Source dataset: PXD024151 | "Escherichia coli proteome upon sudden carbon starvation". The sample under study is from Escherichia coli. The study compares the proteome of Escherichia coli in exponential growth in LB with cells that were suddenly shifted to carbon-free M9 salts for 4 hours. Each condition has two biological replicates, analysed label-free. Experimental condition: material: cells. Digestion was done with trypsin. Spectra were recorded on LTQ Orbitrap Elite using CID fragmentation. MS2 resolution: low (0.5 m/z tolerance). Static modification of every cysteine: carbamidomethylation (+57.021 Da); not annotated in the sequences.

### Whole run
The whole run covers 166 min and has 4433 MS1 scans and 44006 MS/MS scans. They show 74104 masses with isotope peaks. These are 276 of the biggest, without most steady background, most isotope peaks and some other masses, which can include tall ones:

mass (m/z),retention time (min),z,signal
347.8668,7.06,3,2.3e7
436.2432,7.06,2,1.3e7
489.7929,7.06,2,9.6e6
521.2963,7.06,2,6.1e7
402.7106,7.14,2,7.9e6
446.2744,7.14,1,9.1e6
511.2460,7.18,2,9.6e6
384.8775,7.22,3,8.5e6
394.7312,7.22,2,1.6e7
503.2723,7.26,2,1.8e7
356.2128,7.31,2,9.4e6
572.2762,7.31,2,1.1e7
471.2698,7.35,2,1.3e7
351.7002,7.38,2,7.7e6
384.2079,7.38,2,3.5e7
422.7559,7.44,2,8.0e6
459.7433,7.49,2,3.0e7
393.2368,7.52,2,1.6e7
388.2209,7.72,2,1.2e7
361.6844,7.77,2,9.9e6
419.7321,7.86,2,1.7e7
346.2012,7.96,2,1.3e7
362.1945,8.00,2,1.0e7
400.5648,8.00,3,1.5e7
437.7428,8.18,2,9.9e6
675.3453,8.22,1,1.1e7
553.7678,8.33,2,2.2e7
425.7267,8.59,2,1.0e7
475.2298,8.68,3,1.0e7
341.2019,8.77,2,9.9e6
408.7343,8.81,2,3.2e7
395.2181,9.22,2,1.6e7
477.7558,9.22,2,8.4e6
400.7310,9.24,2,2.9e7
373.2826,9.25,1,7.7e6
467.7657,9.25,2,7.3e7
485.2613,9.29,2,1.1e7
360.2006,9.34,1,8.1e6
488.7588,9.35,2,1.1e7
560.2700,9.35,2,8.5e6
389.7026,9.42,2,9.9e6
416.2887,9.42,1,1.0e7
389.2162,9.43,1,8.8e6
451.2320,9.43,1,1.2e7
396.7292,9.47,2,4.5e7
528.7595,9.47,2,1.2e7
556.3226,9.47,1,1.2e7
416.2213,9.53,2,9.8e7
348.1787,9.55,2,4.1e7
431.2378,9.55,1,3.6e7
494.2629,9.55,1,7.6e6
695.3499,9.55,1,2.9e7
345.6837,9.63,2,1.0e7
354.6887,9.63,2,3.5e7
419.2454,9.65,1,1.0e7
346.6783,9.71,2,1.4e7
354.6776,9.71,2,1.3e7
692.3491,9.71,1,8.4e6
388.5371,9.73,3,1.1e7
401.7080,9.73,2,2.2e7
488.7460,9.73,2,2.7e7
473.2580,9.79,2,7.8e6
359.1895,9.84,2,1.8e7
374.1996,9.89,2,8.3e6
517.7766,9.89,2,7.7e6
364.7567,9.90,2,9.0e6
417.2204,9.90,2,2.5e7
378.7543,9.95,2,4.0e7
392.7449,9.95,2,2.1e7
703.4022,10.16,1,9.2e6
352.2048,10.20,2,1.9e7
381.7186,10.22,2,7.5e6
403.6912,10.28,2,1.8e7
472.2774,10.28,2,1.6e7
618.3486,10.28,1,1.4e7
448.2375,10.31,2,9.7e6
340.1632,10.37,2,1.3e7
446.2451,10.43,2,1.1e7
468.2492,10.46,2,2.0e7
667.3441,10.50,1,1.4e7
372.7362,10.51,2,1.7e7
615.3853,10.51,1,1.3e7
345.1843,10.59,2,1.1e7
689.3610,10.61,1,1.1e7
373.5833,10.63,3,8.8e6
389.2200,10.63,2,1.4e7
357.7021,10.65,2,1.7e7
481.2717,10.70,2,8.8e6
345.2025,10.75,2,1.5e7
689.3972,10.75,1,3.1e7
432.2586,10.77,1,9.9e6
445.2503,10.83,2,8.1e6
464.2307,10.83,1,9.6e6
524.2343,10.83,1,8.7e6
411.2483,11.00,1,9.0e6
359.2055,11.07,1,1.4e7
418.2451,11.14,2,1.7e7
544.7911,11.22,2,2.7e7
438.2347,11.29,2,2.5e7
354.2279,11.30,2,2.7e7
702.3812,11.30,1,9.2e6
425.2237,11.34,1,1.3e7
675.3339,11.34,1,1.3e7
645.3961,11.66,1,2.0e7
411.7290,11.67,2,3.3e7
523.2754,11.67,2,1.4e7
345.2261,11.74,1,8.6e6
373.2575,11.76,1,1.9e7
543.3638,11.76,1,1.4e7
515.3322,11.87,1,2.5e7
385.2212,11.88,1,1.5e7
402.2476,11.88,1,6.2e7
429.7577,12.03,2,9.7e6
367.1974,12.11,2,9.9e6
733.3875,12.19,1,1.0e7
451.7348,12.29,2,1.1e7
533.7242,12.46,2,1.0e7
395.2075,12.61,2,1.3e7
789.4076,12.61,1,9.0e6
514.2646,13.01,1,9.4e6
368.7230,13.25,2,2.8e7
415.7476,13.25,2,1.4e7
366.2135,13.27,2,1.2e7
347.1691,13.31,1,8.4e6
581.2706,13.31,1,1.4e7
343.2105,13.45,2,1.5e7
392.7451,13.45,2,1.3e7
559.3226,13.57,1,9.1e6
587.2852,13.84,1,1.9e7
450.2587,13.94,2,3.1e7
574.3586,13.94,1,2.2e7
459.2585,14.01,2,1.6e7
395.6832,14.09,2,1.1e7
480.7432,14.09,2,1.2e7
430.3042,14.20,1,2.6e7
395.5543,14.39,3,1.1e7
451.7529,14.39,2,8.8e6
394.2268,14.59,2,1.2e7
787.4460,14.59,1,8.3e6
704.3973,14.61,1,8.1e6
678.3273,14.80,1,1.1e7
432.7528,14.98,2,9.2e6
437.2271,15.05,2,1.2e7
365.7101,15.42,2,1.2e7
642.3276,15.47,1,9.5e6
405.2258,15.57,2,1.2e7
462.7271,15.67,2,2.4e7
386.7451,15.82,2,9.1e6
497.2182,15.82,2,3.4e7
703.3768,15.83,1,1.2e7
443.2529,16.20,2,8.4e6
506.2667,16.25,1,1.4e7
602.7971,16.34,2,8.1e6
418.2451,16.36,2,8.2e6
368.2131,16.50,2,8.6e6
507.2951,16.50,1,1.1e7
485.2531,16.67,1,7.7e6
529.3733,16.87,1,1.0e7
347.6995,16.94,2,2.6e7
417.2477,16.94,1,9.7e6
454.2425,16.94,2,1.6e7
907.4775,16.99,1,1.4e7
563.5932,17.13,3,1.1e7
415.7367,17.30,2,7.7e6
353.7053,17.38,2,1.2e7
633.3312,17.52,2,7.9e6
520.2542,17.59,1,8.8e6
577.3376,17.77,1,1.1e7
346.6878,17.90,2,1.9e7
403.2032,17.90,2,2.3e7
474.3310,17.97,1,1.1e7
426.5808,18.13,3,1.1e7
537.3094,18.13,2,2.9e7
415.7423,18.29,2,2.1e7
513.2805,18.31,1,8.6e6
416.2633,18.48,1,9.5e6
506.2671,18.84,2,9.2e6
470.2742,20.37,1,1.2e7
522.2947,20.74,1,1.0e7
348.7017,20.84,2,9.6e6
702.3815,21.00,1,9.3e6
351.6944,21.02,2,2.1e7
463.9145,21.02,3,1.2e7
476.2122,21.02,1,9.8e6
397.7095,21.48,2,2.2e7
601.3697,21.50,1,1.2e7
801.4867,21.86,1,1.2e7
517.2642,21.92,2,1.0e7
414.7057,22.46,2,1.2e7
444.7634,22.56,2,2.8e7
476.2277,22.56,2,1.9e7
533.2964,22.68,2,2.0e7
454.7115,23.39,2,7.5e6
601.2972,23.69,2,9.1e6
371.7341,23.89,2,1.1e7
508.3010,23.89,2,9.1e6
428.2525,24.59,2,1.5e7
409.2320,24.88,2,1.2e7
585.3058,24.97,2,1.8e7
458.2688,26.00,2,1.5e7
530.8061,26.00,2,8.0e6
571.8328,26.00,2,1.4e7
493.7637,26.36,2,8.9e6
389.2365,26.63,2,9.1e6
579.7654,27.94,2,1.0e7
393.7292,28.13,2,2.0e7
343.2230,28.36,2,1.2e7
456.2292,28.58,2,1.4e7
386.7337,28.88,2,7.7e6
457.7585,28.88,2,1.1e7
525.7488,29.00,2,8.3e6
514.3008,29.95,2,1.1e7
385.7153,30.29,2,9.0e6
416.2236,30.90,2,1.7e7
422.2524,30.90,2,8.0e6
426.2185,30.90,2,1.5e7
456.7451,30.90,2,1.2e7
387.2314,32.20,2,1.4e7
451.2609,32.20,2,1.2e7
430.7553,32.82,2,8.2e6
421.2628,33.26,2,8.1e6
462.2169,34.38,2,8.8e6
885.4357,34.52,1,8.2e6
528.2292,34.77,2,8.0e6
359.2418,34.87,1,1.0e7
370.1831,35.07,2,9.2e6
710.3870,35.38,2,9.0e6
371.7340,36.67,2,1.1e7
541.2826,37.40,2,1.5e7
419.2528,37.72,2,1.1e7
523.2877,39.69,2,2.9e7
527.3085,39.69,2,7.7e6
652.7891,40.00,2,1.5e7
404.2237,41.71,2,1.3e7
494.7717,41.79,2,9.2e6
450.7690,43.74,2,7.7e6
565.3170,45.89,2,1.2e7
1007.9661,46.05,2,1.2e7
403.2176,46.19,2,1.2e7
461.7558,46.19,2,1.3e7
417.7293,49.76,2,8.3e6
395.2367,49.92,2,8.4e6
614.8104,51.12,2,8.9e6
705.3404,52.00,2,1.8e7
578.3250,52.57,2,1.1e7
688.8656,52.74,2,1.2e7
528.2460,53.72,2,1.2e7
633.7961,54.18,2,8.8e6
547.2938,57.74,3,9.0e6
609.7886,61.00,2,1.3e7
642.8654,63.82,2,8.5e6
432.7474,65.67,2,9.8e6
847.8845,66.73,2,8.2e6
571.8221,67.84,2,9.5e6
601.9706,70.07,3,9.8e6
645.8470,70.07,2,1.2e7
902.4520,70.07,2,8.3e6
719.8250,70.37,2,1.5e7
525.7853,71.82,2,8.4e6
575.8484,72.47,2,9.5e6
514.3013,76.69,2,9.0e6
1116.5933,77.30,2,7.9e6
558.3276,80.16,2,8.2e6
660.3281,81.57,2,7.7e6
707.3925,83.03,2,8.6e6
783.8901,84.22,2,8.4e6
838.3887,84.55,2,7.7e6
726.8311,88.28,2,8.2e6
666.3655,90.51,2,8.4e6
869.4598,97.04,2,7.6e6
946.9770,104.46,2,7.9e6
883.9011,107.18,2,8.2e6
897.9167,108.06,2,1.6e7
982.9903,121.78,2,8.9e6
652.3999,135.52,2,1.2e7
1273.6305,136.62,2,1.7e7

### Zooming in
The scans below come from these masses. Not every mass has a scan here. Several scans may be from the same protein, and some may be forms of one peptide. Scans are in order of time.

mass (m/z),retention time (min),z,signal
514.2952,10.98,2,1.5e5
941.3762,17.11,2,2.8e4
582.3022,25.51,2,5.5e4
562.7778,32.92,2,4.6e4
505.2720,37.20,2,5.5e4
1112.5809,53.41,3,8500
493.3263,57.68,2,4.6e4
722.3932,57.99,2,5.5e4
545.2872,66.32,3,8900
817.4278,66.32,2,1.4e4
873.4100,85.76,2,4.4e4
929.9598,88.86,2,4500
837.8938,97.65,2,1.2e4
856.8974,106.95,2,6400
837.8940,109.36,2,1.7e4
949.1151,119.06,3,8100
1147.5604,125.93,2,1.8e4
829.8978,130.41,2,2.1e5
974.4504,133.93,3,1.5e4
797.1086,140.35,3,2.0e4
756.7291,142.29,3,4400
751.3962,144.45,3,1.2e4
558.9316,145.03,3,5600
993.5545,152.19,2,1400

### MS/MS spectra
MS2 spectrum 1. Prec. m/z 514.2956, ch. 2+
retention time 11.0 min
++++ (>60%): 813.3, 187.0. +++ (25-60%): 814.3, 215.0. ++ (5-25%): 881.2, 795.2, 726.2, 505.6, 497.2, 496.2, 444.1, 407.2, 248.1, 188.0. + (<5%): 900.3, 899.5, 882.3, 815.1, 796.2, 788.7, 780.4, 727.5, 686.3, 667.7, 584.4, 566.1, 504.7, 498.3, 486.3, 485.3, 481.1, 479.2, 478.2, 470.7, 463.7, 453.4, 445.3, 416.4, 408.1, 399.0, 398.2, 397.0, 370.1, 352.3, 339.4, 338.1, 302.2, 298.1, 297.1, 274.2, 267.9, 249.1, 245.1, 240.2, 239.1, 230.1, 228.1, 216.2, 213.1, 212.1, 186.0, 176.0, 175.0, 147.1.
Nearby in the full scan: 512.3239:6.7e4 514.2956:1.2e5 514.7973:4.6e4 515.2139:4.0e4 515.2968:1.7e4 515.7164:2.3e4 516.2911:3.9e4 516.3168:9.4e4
Top hit: TLSN[Ammonia-loss]GKPVTK
P(correct): 0.60
Alternative assignments: anything else [0.40]
Explained peaks:
187.0 a2
813.3 y8
215.0 b2
814.3 y8 iso1
407.2 y8(2+)
444.1 y4
795.2 y8-H2O
248.1 y2
726.2 y7
881.2 b9
274.2 a3
463.7 y9(2+)
399.0 b4
566.1 b6-H2O
147.1 y1
882.3 b9 iso1

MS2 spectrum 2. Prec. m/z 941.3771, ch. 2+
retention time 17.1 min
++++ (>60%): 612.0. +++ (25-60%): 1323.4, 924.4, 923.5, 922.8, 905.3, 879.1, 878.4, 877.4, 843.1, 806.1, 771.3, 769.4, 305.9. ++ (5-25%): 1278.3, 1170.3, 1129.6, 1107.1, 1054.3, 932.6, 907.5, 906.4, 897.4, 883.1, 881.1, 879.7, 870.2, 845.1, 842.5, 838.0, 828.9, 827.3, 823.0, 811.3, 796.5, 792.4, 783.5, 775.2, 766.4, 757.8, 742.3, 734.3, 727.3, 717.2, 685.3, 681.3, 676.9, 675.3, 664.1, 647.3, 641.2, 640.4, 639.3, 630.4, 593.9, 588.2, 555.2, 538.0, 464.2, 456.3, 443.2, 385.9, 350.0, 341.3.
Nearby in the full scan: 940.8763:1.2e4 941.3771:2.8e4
Top hit: unknown

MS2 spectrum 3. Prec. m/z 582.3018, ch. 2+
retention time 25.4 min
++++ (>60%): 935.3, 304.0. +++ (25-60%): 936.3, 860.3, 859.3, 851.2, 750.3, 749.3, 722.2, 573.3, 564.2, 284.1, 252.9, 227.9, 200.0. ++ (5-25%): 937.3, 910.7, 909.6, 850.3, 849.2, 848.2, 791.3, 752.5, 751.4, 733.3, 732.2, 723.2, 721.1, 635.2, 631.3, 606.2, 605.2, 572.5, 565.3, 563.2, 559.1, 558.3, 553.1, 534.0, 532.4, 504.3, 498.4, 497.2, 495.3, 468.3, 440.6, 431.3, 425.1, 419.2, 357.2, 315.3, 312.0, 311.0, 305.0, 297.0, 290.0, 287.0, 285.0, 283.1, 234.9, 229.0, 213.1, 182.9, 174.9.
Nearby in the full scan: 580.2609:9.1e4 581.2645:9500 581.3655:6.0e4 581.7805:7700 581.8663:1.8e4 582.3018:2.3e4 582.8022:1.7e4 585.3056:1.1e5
Top hit: no peptide assigned

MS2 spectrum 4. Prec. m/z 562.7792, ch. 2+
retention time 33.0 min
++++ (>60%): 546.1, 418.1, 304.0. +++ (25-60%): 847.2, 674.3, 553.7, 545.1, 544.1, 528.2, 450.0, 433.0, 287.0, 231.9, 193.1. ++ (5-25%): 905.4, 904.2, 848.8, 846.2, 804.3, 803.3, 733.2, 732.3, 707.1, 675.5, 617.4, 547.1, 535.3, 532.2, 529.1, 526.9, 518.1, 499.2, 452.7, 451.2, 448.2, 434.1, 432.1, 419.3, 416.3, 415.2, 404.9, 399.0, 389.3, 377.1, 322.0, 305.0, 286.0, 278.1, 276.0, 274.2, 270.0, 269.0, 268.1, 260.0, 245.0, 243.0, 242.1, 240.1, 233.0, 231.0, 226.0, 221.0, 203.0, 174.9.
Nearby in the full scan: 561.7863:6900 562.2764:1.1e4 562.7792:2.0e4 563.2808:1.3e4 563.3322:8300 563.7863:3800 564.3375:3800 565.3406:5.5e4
Top hit: GYTEKQWGR
P(correct): 0.99
Explained peaks:
546.1 y4
304.0 b3-H2O
418.1 y3
553.7 precursor-H2O(2+)
674.3 y5
433.0 b4-H2O
231.9 y2
803.3 y6
174.9 y1
419.3 y3 iso1
322.0 b3
452.7 y7(2+)
904.2 y7
547.1 y4 iso1
434.1 b4-H2O iso1
221.0 b2
707.1 b6
203.0 b2-H2O
804.3 y6 iso1

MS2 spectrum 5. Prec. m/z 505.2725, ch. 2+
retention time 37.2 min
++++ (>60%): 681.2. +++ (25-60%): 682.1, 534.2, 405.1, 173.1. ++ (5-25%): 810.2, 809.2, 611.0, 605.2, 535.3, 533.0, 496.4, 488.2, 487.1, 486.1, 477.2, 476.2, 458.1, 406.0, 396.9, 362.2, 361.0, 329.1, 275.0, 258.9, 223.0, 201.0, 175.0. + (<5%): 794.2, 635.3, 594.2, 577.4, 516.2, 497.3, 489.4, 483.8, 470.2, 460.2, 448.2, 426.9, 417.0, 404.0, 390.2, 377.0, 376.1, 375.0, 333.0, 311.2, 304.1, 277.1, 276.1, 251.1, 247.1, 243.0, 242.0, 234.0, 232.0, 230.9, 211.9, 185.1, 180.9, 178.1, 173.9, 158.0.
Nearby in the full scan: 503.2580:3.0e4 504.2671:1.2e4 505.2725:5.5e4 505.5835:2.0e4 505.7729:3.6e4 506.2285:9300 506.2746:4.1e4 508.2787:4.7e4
Top hit: SLKFETER
P(correct): 0.99
Explained peaks:
681.2 y5
405.1 y3
534.2 y4
682.1 y5 iso1
173.1 a2
809.2 y6
476.2 b4
175.0 y1
201.0 b2
810.2 y6 iso1
329.1 b3
535.3 y4 iso1
605.2 b5
406.0 y3 iso1
458.1 b4-H2O
158.0 y1-NH3
304.1 y2
448.2 a4
311.2 b3-H2O

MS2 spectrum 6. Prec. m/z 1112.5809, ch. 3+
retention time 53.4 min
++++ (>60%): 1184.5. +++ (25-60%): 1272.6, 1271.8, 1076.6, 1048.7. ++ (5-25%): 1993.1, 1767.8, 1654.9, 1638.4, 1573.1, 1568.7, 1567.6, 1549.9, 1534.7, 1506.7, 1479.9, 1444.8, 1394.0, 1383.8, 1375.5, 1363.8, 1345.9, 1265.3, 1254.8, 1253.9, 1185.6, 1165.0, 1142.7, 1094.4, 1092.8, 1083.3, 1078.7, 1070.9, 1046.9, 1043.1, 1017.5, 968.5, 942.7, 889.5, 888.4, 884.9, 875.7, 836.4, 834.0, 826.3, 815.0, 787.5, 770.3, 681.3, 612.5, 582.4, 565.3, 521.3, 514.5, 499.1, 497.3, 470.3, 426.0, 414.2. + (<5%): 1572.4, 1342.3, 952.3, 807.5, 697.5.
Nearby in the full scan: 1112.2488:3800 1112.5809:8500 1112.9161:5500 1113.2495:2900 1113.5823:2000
Top hit: APAATSTPAPKETATTAPVQTASPAQ[Deamidated]TTATPAAGAK
P(correct): 0.65
Alternative assignments: APAATSTPAPKETATTAPVQ[Deamidated]TASPAQTTATPAAGAK [0.10]; APAATSTPAPKETATTAPVQTASPAQTTATPAAGAK via the M+1 peak [0.10]; anything else [0.15]
Explained peaks, taking the likeliest candidate:
1568.7 b17 iso1
1567.6 b17
582.4 b7-H2O
787.5 y9
1017.5 y11
888.4 y10
1654.9 y18-NH3
497.3 b11(2+) or y6-NH3
514.5 y6
612.5 b13(2+)
499.1 b6
884.9 y19(2+)
836.4 y18(2+)
1444.8 y16
1993.1 b21
1549.9 b17-H2O
697.5 b8

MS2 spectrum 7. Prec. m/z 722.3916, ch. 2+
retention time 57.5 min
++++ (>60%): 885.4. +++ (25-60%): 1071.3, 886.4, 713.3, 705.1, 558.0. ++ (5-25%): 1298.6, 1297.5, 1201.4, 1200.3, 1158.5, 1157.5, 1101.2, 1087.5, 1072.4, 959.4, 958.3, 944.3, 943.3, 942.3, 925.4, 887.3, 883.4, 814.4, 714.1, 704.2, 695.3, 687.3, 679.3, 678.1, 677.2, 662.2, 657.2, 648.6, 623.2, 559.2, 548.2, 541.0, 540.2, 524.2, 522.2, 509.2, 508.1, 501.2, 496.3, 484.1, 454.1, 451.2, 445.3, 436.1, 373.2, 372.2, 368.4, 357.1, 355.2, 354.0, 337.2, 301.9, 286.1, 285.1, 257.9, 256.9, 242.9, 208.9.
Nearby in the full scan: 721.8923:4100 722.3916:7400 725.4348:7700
Top hit: NKEGEPMGVIIQK via the M+1 peak
P(correct): 0.99
Explained peaks:
885.4 y8
558.0 b5
886.4 y8 iso1
1071.3 y10
1072.4 y10 iso1
501.2 y4
508.1 y9(2+)
242.9 b2
540.2 b5-H2O
372.2 b3
1200.3 y11
355.2 b3-NH3
942.3 b9
257.9 y2-NH3
256.9 y2-H2O
484.1 y4-NH3
354.0 b3-H2O
657.2 y6

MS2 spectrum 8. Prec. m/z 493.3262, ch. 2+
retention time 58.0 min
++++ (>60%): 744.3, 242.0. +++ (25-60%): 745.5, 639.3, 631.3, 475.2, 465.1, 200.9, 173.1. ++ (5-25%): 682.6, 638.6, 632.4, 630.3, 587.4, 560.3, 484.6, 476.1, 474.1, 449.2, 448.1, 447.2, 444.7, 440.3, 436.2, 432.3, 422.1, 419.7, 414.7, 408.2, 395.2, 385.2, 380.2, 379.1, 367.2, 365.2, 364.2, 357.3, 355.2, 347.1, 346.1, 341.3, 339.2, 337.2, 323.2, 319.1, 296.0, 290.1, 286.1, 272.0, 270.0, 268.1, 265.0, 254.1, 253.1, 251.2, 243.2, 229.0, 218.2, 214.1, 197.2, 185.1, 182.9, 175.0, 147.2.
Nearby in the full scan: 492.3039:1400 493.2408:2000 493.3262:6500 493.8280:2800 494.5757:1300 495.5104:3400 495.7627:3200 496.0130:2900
Top hit: LKLAQLTAK
P(correct): 0.99
Explained peaks:
744.3 y7
242.0 b2
745.5 y7 iso1
631.3 y6
355.2 b3
432.3 y4
218.2 y2
319.1 y3
337.2 b3-H2O
632.4 y6 iso1
560.3 y5
408.2 b4-H2O
147.2 y1
214.1 a2

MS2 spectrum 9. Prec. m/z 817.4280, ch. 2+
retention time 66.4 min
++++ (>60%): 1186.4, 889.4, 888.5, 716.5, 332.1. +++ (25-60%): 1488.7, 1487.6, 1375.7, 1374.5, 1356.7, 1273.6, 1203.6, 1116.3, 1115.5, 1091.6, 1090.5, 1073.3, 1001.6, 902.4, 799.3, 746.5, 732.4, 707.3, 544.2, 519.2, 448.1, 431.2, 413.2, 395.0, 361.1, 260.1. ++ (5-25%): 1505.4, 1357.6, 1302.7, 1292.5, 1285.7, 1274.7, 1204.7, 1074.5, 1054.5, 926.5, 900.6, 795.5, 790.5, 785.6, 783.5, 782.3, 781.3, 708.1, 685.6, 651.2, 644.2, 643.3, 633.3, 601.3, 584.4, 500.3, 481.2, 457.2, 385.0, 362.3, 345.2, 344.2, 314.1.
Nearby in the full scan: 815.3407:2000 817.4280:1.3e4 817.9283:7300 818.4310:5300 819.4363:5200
Top hit: SDEVLSDRVNASTLK
P(correct): 0.99
Explained peaks:
888.5 y8
716.5 y13(2+)
332.1 b3
1186.4 b11
1488.7 b14 iso1
1487.6 b14
1090.5 y10
1203.6 y11
431.2 b4
448.1 y4
1374.5 b13
1115.5 b10
1273.6 b12
1091.6 y10 iso1
519.2 y5
361.1 y3
260.1 y2
544.2 b5
902.4 b8
732.4 y7
413.2 b4-H2O
1116.3 b10 iso1
344.2 y3-NH3
1274.7 b12 iso1
1204.7 y11 iso1
633.3 y6
1302.7 y12
314.1 b3-H2O

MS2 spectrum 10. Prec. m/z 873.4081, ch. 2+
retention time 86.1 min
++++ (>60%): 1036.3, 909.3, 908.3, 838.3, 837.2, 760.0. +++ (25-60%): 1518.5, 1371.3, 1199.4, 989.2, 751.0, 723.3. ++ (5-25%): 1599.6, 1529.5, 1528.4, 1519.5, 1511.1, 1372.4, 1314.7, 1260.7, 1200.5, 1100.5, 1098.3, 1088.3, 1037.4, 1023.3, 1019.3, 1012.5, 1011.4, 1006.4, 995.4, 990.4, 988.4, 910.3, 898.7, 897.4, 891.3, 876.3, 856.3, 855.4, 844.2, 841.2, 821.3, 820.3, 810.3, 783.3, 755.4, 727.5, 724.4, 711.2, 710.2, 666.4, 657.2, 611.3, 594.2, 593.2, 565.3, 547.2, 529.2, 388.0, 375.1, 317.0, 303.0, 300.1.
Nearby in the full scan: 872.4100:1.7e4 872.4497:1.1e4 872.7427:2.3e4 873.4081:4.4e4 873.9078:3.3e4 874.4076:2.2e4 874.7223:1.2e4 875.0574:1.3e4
Top hit: VQFGDYQANGMM[Oxidation]AVAK
P(correct): 0.55
Alternative assignments: VQFGDYQANGM[Oxidation]MAVAK [0.45]
Positional isomers that this scan does not fully resolve.
Explained peaks, taking the likeliest candidate:
837.2 y8
908.3 y9
1036.3 y10
760.0 y14(2+)
723.3 y7
1199.4 y11
1518.5 y14
1371.3 y13
1037.4 y10 iso1
821.3 b7-NH3
1528.4 b14
710.2 b6
375.1 b3
1200.5 y11 iso1
724.4 y7 iso1
1529.5 b14 iso1
1372.4 y13 iso1
1519.5 y14 iso1
300.1 y3-NH3
1006.4 b9-NH3
820.3 b7-H2O or y8-NH3
547.2 b5
810.3 a7
317.0 y3
1023.3 b9
529.2 b5-H2O
711.2 b6 iso1
388.0 y4
891.3 b8-H2O or y9-NH3
1599.6 b15

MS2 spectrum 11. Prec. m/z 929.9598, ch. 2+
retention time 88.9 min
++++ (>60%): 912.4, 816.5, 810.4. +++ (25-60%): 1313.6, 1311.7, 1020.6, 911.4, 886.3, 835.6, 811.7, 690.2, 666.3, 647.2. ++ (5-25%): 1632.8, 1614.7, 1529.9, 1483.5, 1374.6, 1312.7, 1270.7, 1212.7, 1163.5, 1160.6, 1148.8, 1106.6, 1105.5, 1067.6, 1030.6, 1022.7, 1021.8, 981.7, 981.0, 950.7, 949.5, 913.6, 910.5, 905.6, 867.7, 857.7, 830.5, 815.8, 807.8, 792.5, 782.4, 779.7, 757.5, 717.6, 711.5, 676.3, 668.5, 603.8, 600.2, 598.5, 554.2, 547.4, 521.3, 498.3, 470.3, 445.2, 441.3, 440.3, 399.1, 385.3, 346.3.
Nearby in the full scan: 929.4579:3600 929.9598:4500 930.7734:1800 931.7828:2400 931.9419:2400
Top hit: VQFGDYQANGMMAVAKK via the M+1 peak
P(correct): 0.98
Explained peaks:
810.4 a7
1020.6 y10
835.6 y8
647.2 y6
1311.7 y12
949.5 y9
346.3 y3
1148.8 y11
950.7 y9 iso1
445.2 y4
1021.8 y10 iso1
547.4 b5
1312.7 y12 iso1

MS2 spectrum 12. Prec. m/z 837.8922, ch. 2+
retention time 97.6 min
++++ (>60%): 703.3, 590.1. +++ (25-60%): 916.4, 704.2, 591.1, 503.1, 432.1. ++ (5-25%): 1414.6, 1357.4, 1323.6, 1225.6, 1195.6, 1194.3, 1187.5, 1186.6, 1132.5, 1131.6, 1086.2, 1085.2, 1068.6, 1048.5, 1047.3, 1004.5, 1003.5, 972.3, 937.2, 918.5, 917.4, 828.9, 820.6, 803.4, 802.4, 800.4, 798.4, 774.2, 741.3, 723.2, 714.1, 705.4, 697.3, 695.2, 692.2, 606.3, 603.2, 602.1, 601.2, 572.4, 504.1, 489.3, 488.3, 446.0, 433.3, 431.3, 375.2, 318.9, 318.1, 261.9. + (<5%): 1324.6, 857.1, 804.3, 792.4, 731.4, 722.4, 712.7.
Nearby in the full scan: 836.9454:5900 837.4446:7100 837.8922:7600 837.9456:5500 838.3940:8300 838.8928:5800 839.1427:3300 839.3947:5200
Top hit: YSTEM[Oxidation]MNVISAGLDK
P(correct): 0.90
Alternative assignments: YSTEMM[Oxidation]NVISAGLDK [0.10]
Positional isomers that this scan does not fully resolve.
Explained peaks, taking the likeliest candidate:
590.1 y6
703.3 y7
591.1 y6 iso1
916.4 y9
432.1 y4
503.1 y5
704.2 y7 iso1
1194.3 y11
1085.2 b9
802.4 y8
1047.3 y10
1048.5 y10 iso1
261.9 y2
972.3 b8
917.4 y9 iso1
504.1 y5 iso1
1323.6 y12
828.9 precursor-H2O(2+)
803.4 y8 iso1
1086.2 b9 iso1
375.2 y3
741.3 b6-H2O
712.7 y13(2+)
1324.6 y12 iso1

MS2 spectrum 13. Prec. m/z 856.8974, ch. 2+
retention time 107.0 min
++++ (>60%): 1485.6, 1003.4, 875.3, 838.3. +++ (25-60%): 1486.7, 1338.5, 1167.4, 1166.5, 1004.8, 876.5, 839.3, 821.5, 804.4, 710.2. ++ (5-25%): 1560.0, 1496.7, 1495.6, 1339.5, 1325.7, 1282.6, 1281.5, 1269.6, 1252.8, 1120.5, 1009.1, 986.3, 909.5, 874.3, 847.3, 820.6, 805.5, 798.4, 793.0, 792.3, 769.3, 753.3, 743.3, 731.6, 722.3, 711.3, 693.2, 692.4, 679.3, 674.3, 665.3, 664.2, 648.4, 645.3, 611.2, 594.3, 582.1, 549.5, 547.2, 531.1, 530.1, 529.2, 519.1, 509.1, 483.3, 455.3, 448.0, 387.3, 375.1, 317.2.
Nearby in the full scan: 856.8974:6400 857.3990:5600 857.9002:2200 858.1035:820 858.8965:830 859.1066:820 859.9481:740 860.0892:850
Top hit: VQFGDYQAN[Ammonia-loss]GMMAVAK
P(correct): 0.70
Alternative assignments: anything else [0.30]
Explained peaks:
1485.6 y14
875.3 y9
1003.4 y10
838.3 b7
804.4 y8
1486.7 y14 iso1
1166.5 y11
710.2 b6
1338.5 y13
839.3 b7 iso1
1167.4 y11 iso1
1495.6 b14
1339.5 y13 iso1
529.2 b5-H2O
1281.5 y12
317.2 y3
547.2 b5
986.3 y10-NH3
743.3 y14(2+)
1496.7 b14 iso1
693.2 b6-NH3
375.1 b3
805.5 y8 iso1
711.3 b6 iso1
1282.6 y12 iso1
692.4 b6-H2O

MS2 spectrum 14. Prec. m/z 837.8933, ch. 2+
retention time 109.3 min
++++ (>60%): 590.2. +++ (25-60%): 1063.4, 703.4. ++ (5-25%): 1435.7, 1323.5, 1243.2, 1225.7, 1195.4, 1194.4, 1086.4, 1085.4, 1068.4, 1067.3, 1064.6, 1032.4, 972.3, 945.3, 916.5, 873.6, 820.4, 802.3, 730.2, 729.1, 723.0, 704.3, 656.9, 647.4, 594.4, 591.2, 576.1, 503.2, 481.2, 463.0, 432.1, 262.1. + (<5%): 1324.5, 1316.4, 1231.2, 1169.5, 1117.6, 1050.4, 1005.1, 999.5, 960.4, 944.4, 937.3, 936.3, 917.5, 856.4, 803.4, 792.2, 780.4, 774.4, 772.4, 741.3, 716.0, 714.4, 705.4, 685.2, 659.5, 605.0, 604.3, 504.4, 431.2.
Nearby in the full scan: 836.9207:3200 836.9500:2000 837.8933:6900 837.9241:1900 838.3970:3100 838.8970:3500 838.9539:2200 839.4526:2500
The same precursor as scan 12, but 12 min later. A modification may sit on another residue here, which would move the fragments between the two sites. Recurring here: that scan's y4, y5, y6, y7, y8, y9, y11 and y12.
Top hit: YSTEMM[Oxidation]NVISAGLDK
P(correct): 0.98
Explained peaks:
590.2 y6
703.4 y7
1063.4 y10
432.1 y4
1194.4 y11
1085.4 b9
704.3 y7 iso1
916.5 y9
503.2 y5
802.3 y8
591.2 y6 iso1
972.3 b8
1323.5 y12
1195.4 y11 iso1
481.2 b4
262.1 y2
1068.4 b9-NH3
1067.3 b9-H2O
1086.4 b9 iso1
463.0 b4-H2O
803.4 y8 iso1
1324.5 y12 iso1
917.5 y9 iso1
504.4 y5 iso1
741.3 b6-H2O
685.2 y7-H2O

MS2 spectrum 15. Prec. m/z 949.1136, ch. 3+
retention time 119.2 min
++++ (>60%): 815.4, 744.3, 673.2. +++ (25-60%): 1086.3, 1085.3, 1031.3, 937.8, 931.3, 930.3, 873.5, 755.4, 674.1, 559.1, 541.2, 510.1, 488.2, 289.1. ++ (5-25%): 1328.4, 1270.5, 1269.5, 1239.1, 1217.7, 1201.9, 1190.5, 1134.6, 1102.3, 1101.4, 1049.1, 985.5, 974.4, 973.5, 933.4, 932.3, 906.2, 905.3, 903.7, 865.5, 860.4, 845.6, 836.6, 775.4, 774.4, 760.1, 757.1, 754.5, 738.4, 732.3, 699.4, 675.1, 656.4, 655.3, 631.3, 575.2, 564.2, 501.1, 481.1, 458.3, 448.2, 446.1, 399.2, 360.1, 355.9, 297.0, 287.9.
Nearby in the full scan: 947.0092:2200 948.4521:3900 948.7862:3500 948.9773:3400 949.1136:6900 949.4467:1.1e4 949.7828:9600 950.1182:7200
Top hit: YSTEMM[Oxidation]NVISAGLDKSATDAANAAQNR
P(correct): 0.50
Alternative assignments: YSTEM[Oxidation]MNVISAGLDKSATDAANAAQNR [0.50]
Positional isomers that this scan does not fully resolve.
Explained peaks, taking the likeliest candidate:
673.2 y6
744.3 y7
815.4 y8
930.3 y9
1085.3 b9
559.1 y5
541.2 y5-H2O
1031.3 y10
1086.3 b9 iso1
931.3 y9 iso1
937.8 y19(2+)
674.1 y6 iso1
289.1 y2
488.2 y4
481.1 b4
655.3 y6-H2O

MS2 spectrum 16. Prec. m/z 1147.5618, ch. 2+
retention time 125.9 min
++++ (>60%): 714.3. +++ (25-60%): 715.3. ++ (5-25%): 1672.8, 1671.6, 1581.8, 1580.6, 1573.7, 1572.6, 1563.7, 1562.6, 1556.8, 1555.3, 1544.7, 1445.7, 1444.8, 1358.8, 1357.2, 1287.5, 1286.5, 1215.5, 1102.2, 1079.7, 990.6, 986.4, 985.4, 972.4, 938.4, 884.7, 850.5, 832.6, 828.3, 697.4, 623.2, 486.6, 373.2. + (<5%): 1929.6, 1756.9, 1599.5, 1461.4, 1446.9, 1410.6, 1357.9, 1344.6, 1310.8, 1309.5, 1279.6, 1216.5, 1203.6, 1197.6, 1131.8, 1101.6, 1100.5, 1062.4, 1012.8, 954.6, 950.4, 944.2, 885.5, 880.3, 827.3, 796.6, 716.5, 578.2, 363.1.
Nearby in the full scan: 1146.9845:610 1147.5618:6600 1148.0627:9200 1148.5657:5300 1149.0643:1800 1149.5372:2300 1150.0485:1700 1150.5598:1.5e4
Top hit: ASTTM[Oxidation]DVQSAADDTGLPMLVVR
P(correct): 0.99
Explained peaks:
714.3 y6
715.3 y6 iso1
1580.6 b16
1286.5 y12
1581.8 b16 iso1
1444.8 y14
1445.7 y14 iso1
884.7 y8
1562.6 b16-H2O
1215.5 y11
985.4 y9
486.6 y4
990.6 b10-H2O
373.2 y3
697.4 y6-NH3
623.2 b6
986.4 y9 iso1
850.5 b8
1216.5 y11 iso1
885.5 y8 iso1
1062.4 b11-NH3
1197.6 y11-H2O
1309.5 b13
1410.6 b14
1100.5 y10

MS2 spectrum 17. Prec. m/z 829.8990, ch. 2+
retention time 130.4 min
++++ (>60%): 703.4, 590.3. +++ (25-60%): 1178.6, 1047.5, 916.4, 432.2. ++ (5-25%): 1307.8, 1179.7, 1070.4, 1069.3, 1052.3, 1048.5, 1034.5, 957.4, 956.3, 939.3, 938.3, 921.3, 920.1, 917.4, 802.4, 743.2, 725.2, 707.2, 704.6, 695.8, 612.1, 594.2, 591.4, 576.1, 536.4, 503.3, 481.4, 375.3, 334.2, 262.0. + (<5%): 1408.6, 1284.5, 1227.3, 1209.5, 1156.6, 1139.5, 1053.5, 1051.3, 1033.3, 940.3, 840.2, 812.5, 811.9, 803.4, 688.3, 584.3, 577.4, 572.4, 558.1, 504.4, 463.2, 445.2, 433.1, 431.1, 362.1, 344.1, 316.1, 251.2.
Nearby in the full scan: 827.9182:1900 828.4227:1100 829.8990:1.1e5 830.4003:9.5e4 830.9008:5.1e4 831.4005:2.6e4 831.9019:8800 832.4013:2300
Compared with scan 12, this peptide measures about 15.99 Da lighter. Recurring here: that scan's y3, y4, y5, y6, y7, y8, y9 and y10. Shifted by that mass: scan 12's b8 to 956.3, b9 to 1069.3, y11 to 1178.6.
Top hit: YSTEMMNVISAGLDK
P(correct): 0.99
Explained peaks:
590.3 y6
703.4 y7
1047.5 y10
916.4 y9
1178.6 y11
432.2 y4
802.4 y8
503.3 y5
1048.5 y10 iso1
956.3 b8
591.4 y6 iso1
1069.3 b9
939.3 b8-NH3
917.4 y9 iso1
262.0 y2
1179.7 y11 iso1
612.1 b5
1052.3 b9-NH3
743.2 b6
938.3 b8-H2O
1070.4 b9 iso1
594.2 b5-H2O
957.4 b8 iso1
725.2 b6-H2O
375.3 y3
463.2 b4-H2O
803.4 y8 iso1
940.3 b8-NH3 iso1
1209.5 b11-H2O
1408.6 y13
1227.3 b11
1284.5 b12
1156.6 b10
251.2 b2
1139.5 b10-NH3
504.4 y5 iso1
433.1 y4 iso1
1053.5 b9-NH3 iso1
584.3 a5
840.2 b7-NH3

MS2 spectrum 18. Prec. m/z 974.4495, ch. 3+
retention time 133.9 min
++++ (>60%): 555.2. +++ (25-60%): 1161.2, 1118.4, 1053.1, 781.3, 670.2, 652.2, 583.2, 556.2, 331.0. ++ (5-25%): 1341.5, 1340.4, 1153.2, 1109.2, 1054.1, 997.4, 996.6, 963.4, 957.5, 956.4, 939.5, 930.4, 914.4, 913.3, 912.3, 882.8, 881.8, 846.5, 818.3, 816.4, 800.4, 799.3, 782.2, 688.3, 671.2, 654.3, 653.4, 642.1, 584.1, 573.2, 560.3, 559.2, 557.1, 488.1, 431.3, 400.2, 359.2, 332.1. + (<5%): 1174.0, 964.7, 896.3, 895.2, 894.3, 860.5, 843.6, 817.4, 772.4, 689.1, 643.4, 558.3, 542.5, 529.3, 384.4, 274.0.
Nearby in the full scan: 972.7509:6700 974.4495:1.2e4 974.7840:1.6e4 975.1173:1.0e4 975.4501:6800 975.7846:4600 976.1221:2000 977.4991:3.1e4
Top hit: EIGN[Ammonia-loss]GFSELNDAEDQAERFQEQVNAK
P(correct): 0.70
Alternative assignments: anything else [0.30]
Explained peaks:
583.2 b6-H2O
1161.2 y20(2+)
1053.1 y18(2+)
670.2 b7-H2O or y6-H2O
996.6 y17(2+)
1340.4 y24(2+)
939.5 y16(2+)
912.3 b9-H2O
799.3 b8-H2O or y7-NH3
688.3 y6 or b7
584.1 b6-H2O iso1
930.4 b9
846.5 y14(2+)
881.8 y15(2+)
816.4 y7
431.3 y4
559.2 y5
573.2 a6
963.4 y8

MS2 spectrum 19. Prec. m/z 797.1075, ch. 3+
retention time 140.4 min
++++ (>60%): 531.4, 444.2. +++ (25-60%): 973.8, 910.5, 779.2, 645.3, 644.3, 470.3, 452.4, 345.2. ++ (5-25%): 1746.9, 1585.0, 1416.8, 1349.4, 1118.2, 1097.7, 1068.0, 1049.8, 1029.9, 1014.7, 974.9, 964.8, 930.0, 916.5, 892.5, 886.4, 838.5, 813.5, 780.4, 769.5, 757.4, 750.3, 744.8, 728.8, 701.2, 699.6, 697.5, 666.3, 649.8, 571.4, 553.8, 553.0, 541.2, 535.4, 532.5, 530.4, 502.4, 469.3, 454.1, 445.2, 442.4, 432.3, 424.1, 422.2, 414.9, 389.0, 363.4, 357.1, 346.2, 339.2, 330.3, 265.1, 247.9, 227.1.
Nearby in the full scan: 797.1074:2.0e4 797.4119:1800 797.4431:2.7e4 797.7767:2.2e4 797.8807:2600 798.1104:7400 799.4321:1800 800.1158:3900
Top hit: ASPTLTFTDINRVSELLSVPTK
P(correct): 0.99
Explained peaks:
531.4 y5
444.2 y4
973.8 b18(2+) or y9
345.2 y3
644.3 y6
470.3 b5
452.4 b5-H2O
571.4 b6
757.4 y7
339.2 b4-H2O
744.8 y20(3+)
930.0 b17(2+)
964.8 b18-H2O(2+)
728.8 y13(2+)
445.2 y4 iso1
532.5 y5 iso1
1068.0 y19(2+)
886.4 y8
357.1 b4
916.5 b9-H2O
1416.8 b13
247.9 y2

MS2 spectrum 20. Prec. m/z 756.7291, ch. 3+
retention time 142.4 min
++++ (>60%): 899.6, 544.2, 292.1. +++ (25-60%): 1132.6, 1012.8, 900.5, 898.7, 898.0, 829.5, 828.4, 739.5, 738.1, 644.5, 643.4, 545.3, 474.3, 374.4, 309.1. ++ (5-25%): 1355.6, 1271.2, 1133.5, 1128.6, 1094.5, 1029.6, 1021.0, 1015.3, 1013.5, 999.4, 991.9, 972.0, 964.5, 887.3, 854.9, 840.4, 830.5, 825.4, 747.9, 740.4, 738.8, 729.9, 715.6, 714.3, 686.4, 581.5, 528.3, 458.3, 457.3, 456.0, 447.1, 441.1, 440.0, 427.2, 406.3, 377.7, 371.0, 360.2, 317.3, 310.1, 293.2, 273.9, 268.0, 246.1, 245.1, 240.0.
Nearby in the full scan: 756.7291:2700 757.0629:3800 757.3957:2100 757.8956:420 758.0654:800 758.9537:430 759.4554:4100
Top hit: NPDM[Oxidation]PADELEKLANAVGIGAVK
P(correct): 0.99
Explained peaks:
899.6 y10
544.2 y6
643.4 y7
474.3 b4
309.1 b3-H2O
828.4 y9
374.4 y4
898.0 y18(2+)
900.5 y10 iso1
246.1 y2
972.0 y19(2+)
1128.6 b10
317.3 y3
999.4 b9
714.3 y8

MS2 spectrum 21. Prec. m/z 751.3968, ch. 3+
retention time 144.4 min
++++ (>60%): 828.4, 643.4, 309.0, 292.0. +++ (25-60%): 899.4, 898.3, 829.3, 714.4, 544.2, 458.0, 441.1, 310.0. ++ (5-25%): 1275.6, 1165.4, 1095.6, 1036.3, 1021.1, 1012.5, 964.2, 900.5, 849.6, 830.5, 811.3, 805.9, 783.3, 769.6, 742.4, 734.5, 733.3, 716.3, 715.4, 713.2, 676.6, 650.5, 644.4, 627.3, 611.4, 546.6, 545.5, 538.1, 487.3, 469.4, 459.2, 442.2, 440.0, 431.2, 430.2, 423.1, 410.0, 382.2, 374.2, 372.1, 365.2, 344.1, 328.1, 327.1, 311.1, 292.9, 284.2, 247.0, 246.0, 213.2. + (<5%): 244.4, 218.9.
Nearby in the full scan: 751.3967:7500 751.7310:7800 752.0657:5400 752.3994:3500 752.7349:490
Against scan 20, this peptide measures about 16.00 Da lighter. Shared peaks include scan 20's y2, y4, y6, y7, y8, y9 and y18(2+). Shifted by that mass: scan 20's b4 to 458.0.
Top hit: NPDMPADELEKLANAVGIGAVK
P(correct): 0.99
Explained peaks:
309.0 b3-H2O
643.4 y7
828.4 y9
458.0 b4
544.2 y6
898.3 y18(2+)
441.1 b4-NH3
714.4 y8
829.3 y9 iso1
246.0 y2
374.2 y4
1012.5 y11
487.3 y5
644.4 y7 iso1
327.1 b3
715.4 y8 iso1
849.6 y17(2+)
538.1 b5-NH3
440.0 b4-H2O
1021.1 y20(2+)
769.6 b14(2+)

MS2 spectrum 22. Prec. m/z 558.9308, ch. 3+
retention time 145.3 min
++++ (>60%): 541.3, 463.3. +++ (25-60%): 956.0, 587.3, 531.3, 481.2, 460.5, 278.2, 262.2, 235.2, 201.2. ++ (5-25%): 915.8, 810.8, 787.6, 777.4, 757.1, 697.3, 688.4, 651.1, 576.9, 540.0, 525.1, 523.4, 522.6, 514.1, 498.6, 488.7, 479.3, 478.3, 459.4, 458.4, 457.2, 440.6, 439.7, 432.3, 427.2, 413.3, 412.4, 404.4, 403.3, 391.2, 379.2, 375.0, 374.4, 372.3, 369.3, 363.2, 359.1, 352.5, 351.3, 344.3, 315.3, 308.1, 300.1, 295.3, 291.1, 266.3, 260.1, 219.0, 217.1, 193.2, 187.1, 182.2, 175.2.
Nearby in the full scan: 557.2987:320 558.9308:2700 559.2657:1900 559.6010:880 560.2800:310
The same neutral mass as scan 14, at another charge, but 36 min later. Shared peaks include scan 14's b4, y2 and y4.
Top hit: YSTEMM[Oxidation]NVISAGLDK
P(correct): 0.65
Alternative assignments: YSTEM[Oxidation]MNVISAGLDK [0.25]; anything else [0.10]
Positional isomers that this scan does not fully resolve.
Explained peaks, taking the likeliest candidate:
463.3 b4-H2O
481.2 b4
262.2 y2
432.3 y4
651.1 b12(2+)

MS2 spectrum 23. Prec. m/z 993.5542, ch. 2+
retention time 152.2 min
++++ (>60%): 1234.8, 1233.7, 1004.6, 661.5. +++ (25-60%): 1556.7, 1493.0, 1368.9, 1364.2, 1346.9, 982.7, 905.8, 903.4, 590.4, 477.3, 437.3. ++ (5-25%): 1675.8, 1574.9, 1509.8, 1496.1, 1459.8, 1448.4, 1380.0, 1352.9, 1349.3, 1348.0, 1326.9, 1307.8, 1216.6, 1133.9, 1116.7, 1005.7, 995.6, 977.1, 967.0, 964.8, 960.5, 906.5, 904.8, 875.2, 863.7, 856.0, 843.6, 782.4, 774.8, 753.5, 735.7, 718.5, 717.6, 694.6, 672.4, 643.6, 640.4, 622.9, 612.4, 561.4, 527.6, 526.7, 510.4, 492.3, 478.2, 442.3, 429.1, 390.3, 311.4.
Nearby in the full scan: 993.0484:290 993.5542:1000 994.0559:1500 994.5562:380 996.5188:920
Top hit: TPITNLITQTEIALSQSR
P(correct): 0.99
Explained peaks:
1233.7 y11
1234.8 y11 iso1
661.5 y6
1004.6 y9
477.3 y4
982.7 b9
590.4 y5
1346.9 y12
903.4 y8
390.3 y3
1005.7 y9 iso1
1348.0 y12 iso1
612.4 a6
510.4 b5-NH3
640.4 b6
1509.8 b14
753.5 b7
1459.8 y13
1307.8 b12-H2O

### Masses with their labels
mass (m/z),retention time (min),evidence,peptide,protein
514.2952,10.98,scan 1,TLSN[Ammonia-loss]GKPVTK (uncertain),"aceB, if the peptide is right"
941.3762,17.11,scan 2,no label,-
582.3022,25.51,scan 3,no label,-
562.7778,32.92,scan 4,GYTEKQWGR,glf
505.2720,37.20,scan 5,SLKFETER,glf
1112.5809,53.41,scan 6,APAATSTPAPKETATTAPVQTASPAQ[Deamidated]TTATPAAGAK (modification uncertain),damX
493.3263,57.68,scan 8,LKLAQLTAK,argS
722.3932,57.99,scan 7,NKEGEPMGVIIQK via the M+1 peak,argS
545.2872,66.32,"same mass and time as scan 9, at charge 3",SDEVLSDRVNASTLK,glyS
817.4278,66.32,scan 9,SDEVLSDRVNASTLK,glyS
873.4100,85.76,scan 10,VQFGDYQANGMM[Oxidation]AVAK (site uncertain),argS
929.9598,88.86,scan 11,VQFGDYQANGMMAVAKK via the M+1 peak,argS
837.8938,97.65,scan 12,YSTEM[Oxidation]MNVISAGLDK (site uncertain),bamC
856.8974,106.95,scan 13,VQFGDYQAN[Ammonia-loss]GMMAVAK (uncertain),"argS, if the peptide is right"
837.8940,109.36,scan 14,YSTEMM[Oxidation]NVISAGLDK,bamC
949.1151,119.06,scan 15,YSTEMM[Oxidation]NVISAGLDKSATDAANAAQNR (site uncertain),bamC
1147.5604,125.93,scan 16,ASTTM[Oxidation]DVQSAADDTGLPMLVVR,bamC
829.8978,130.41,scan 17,YSTEMMNVISAGLDK,bamC
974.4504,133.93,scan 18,EIGN[Ammonia-loss]GFSELNDAEDQAERFQEQVNAK (uncertain),"lysU, if the peptide is right"
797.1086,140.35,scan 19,ASPTLTFTDINRVSELLSVPTK,lpxT
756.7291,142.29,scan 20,NPDM[Oxidation]PADELEKLANAVGIGAVK,argS
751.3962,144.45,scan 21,NPDMPADELEKLANAVGIGAVK,argS
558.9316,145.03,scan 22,YSTEMM[Oxidation]NVISAGLDK (site uncertain),bamC
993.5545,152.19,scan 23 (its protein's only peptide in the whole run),TPITNLITQTEIALSQSR,cusS (rests on one peptide)

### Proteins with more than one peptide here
- Scans 4 and 5: 2 peptides of UDP-galactopyranose mutase (glf, P37747). These scans cover residues 150-158 and 248-255 of its 367 residues.
- Scans 7, 8, 10, 11, 20 and 21: 5 peptides of Arginine--tRNA ligase (argS, Q8XCH2). These scans cover residues 34-50, 294-306, 409-430 and 552-560 of its 577 residues. Scan 13 may belong here too.
- Scans 12, 14, 15, 16, 17 and 22: 3 peptides of Outer membrane protein assembly factor BamC (bamC, P0A903). These scans cover residues 197-245 of its 344 residues.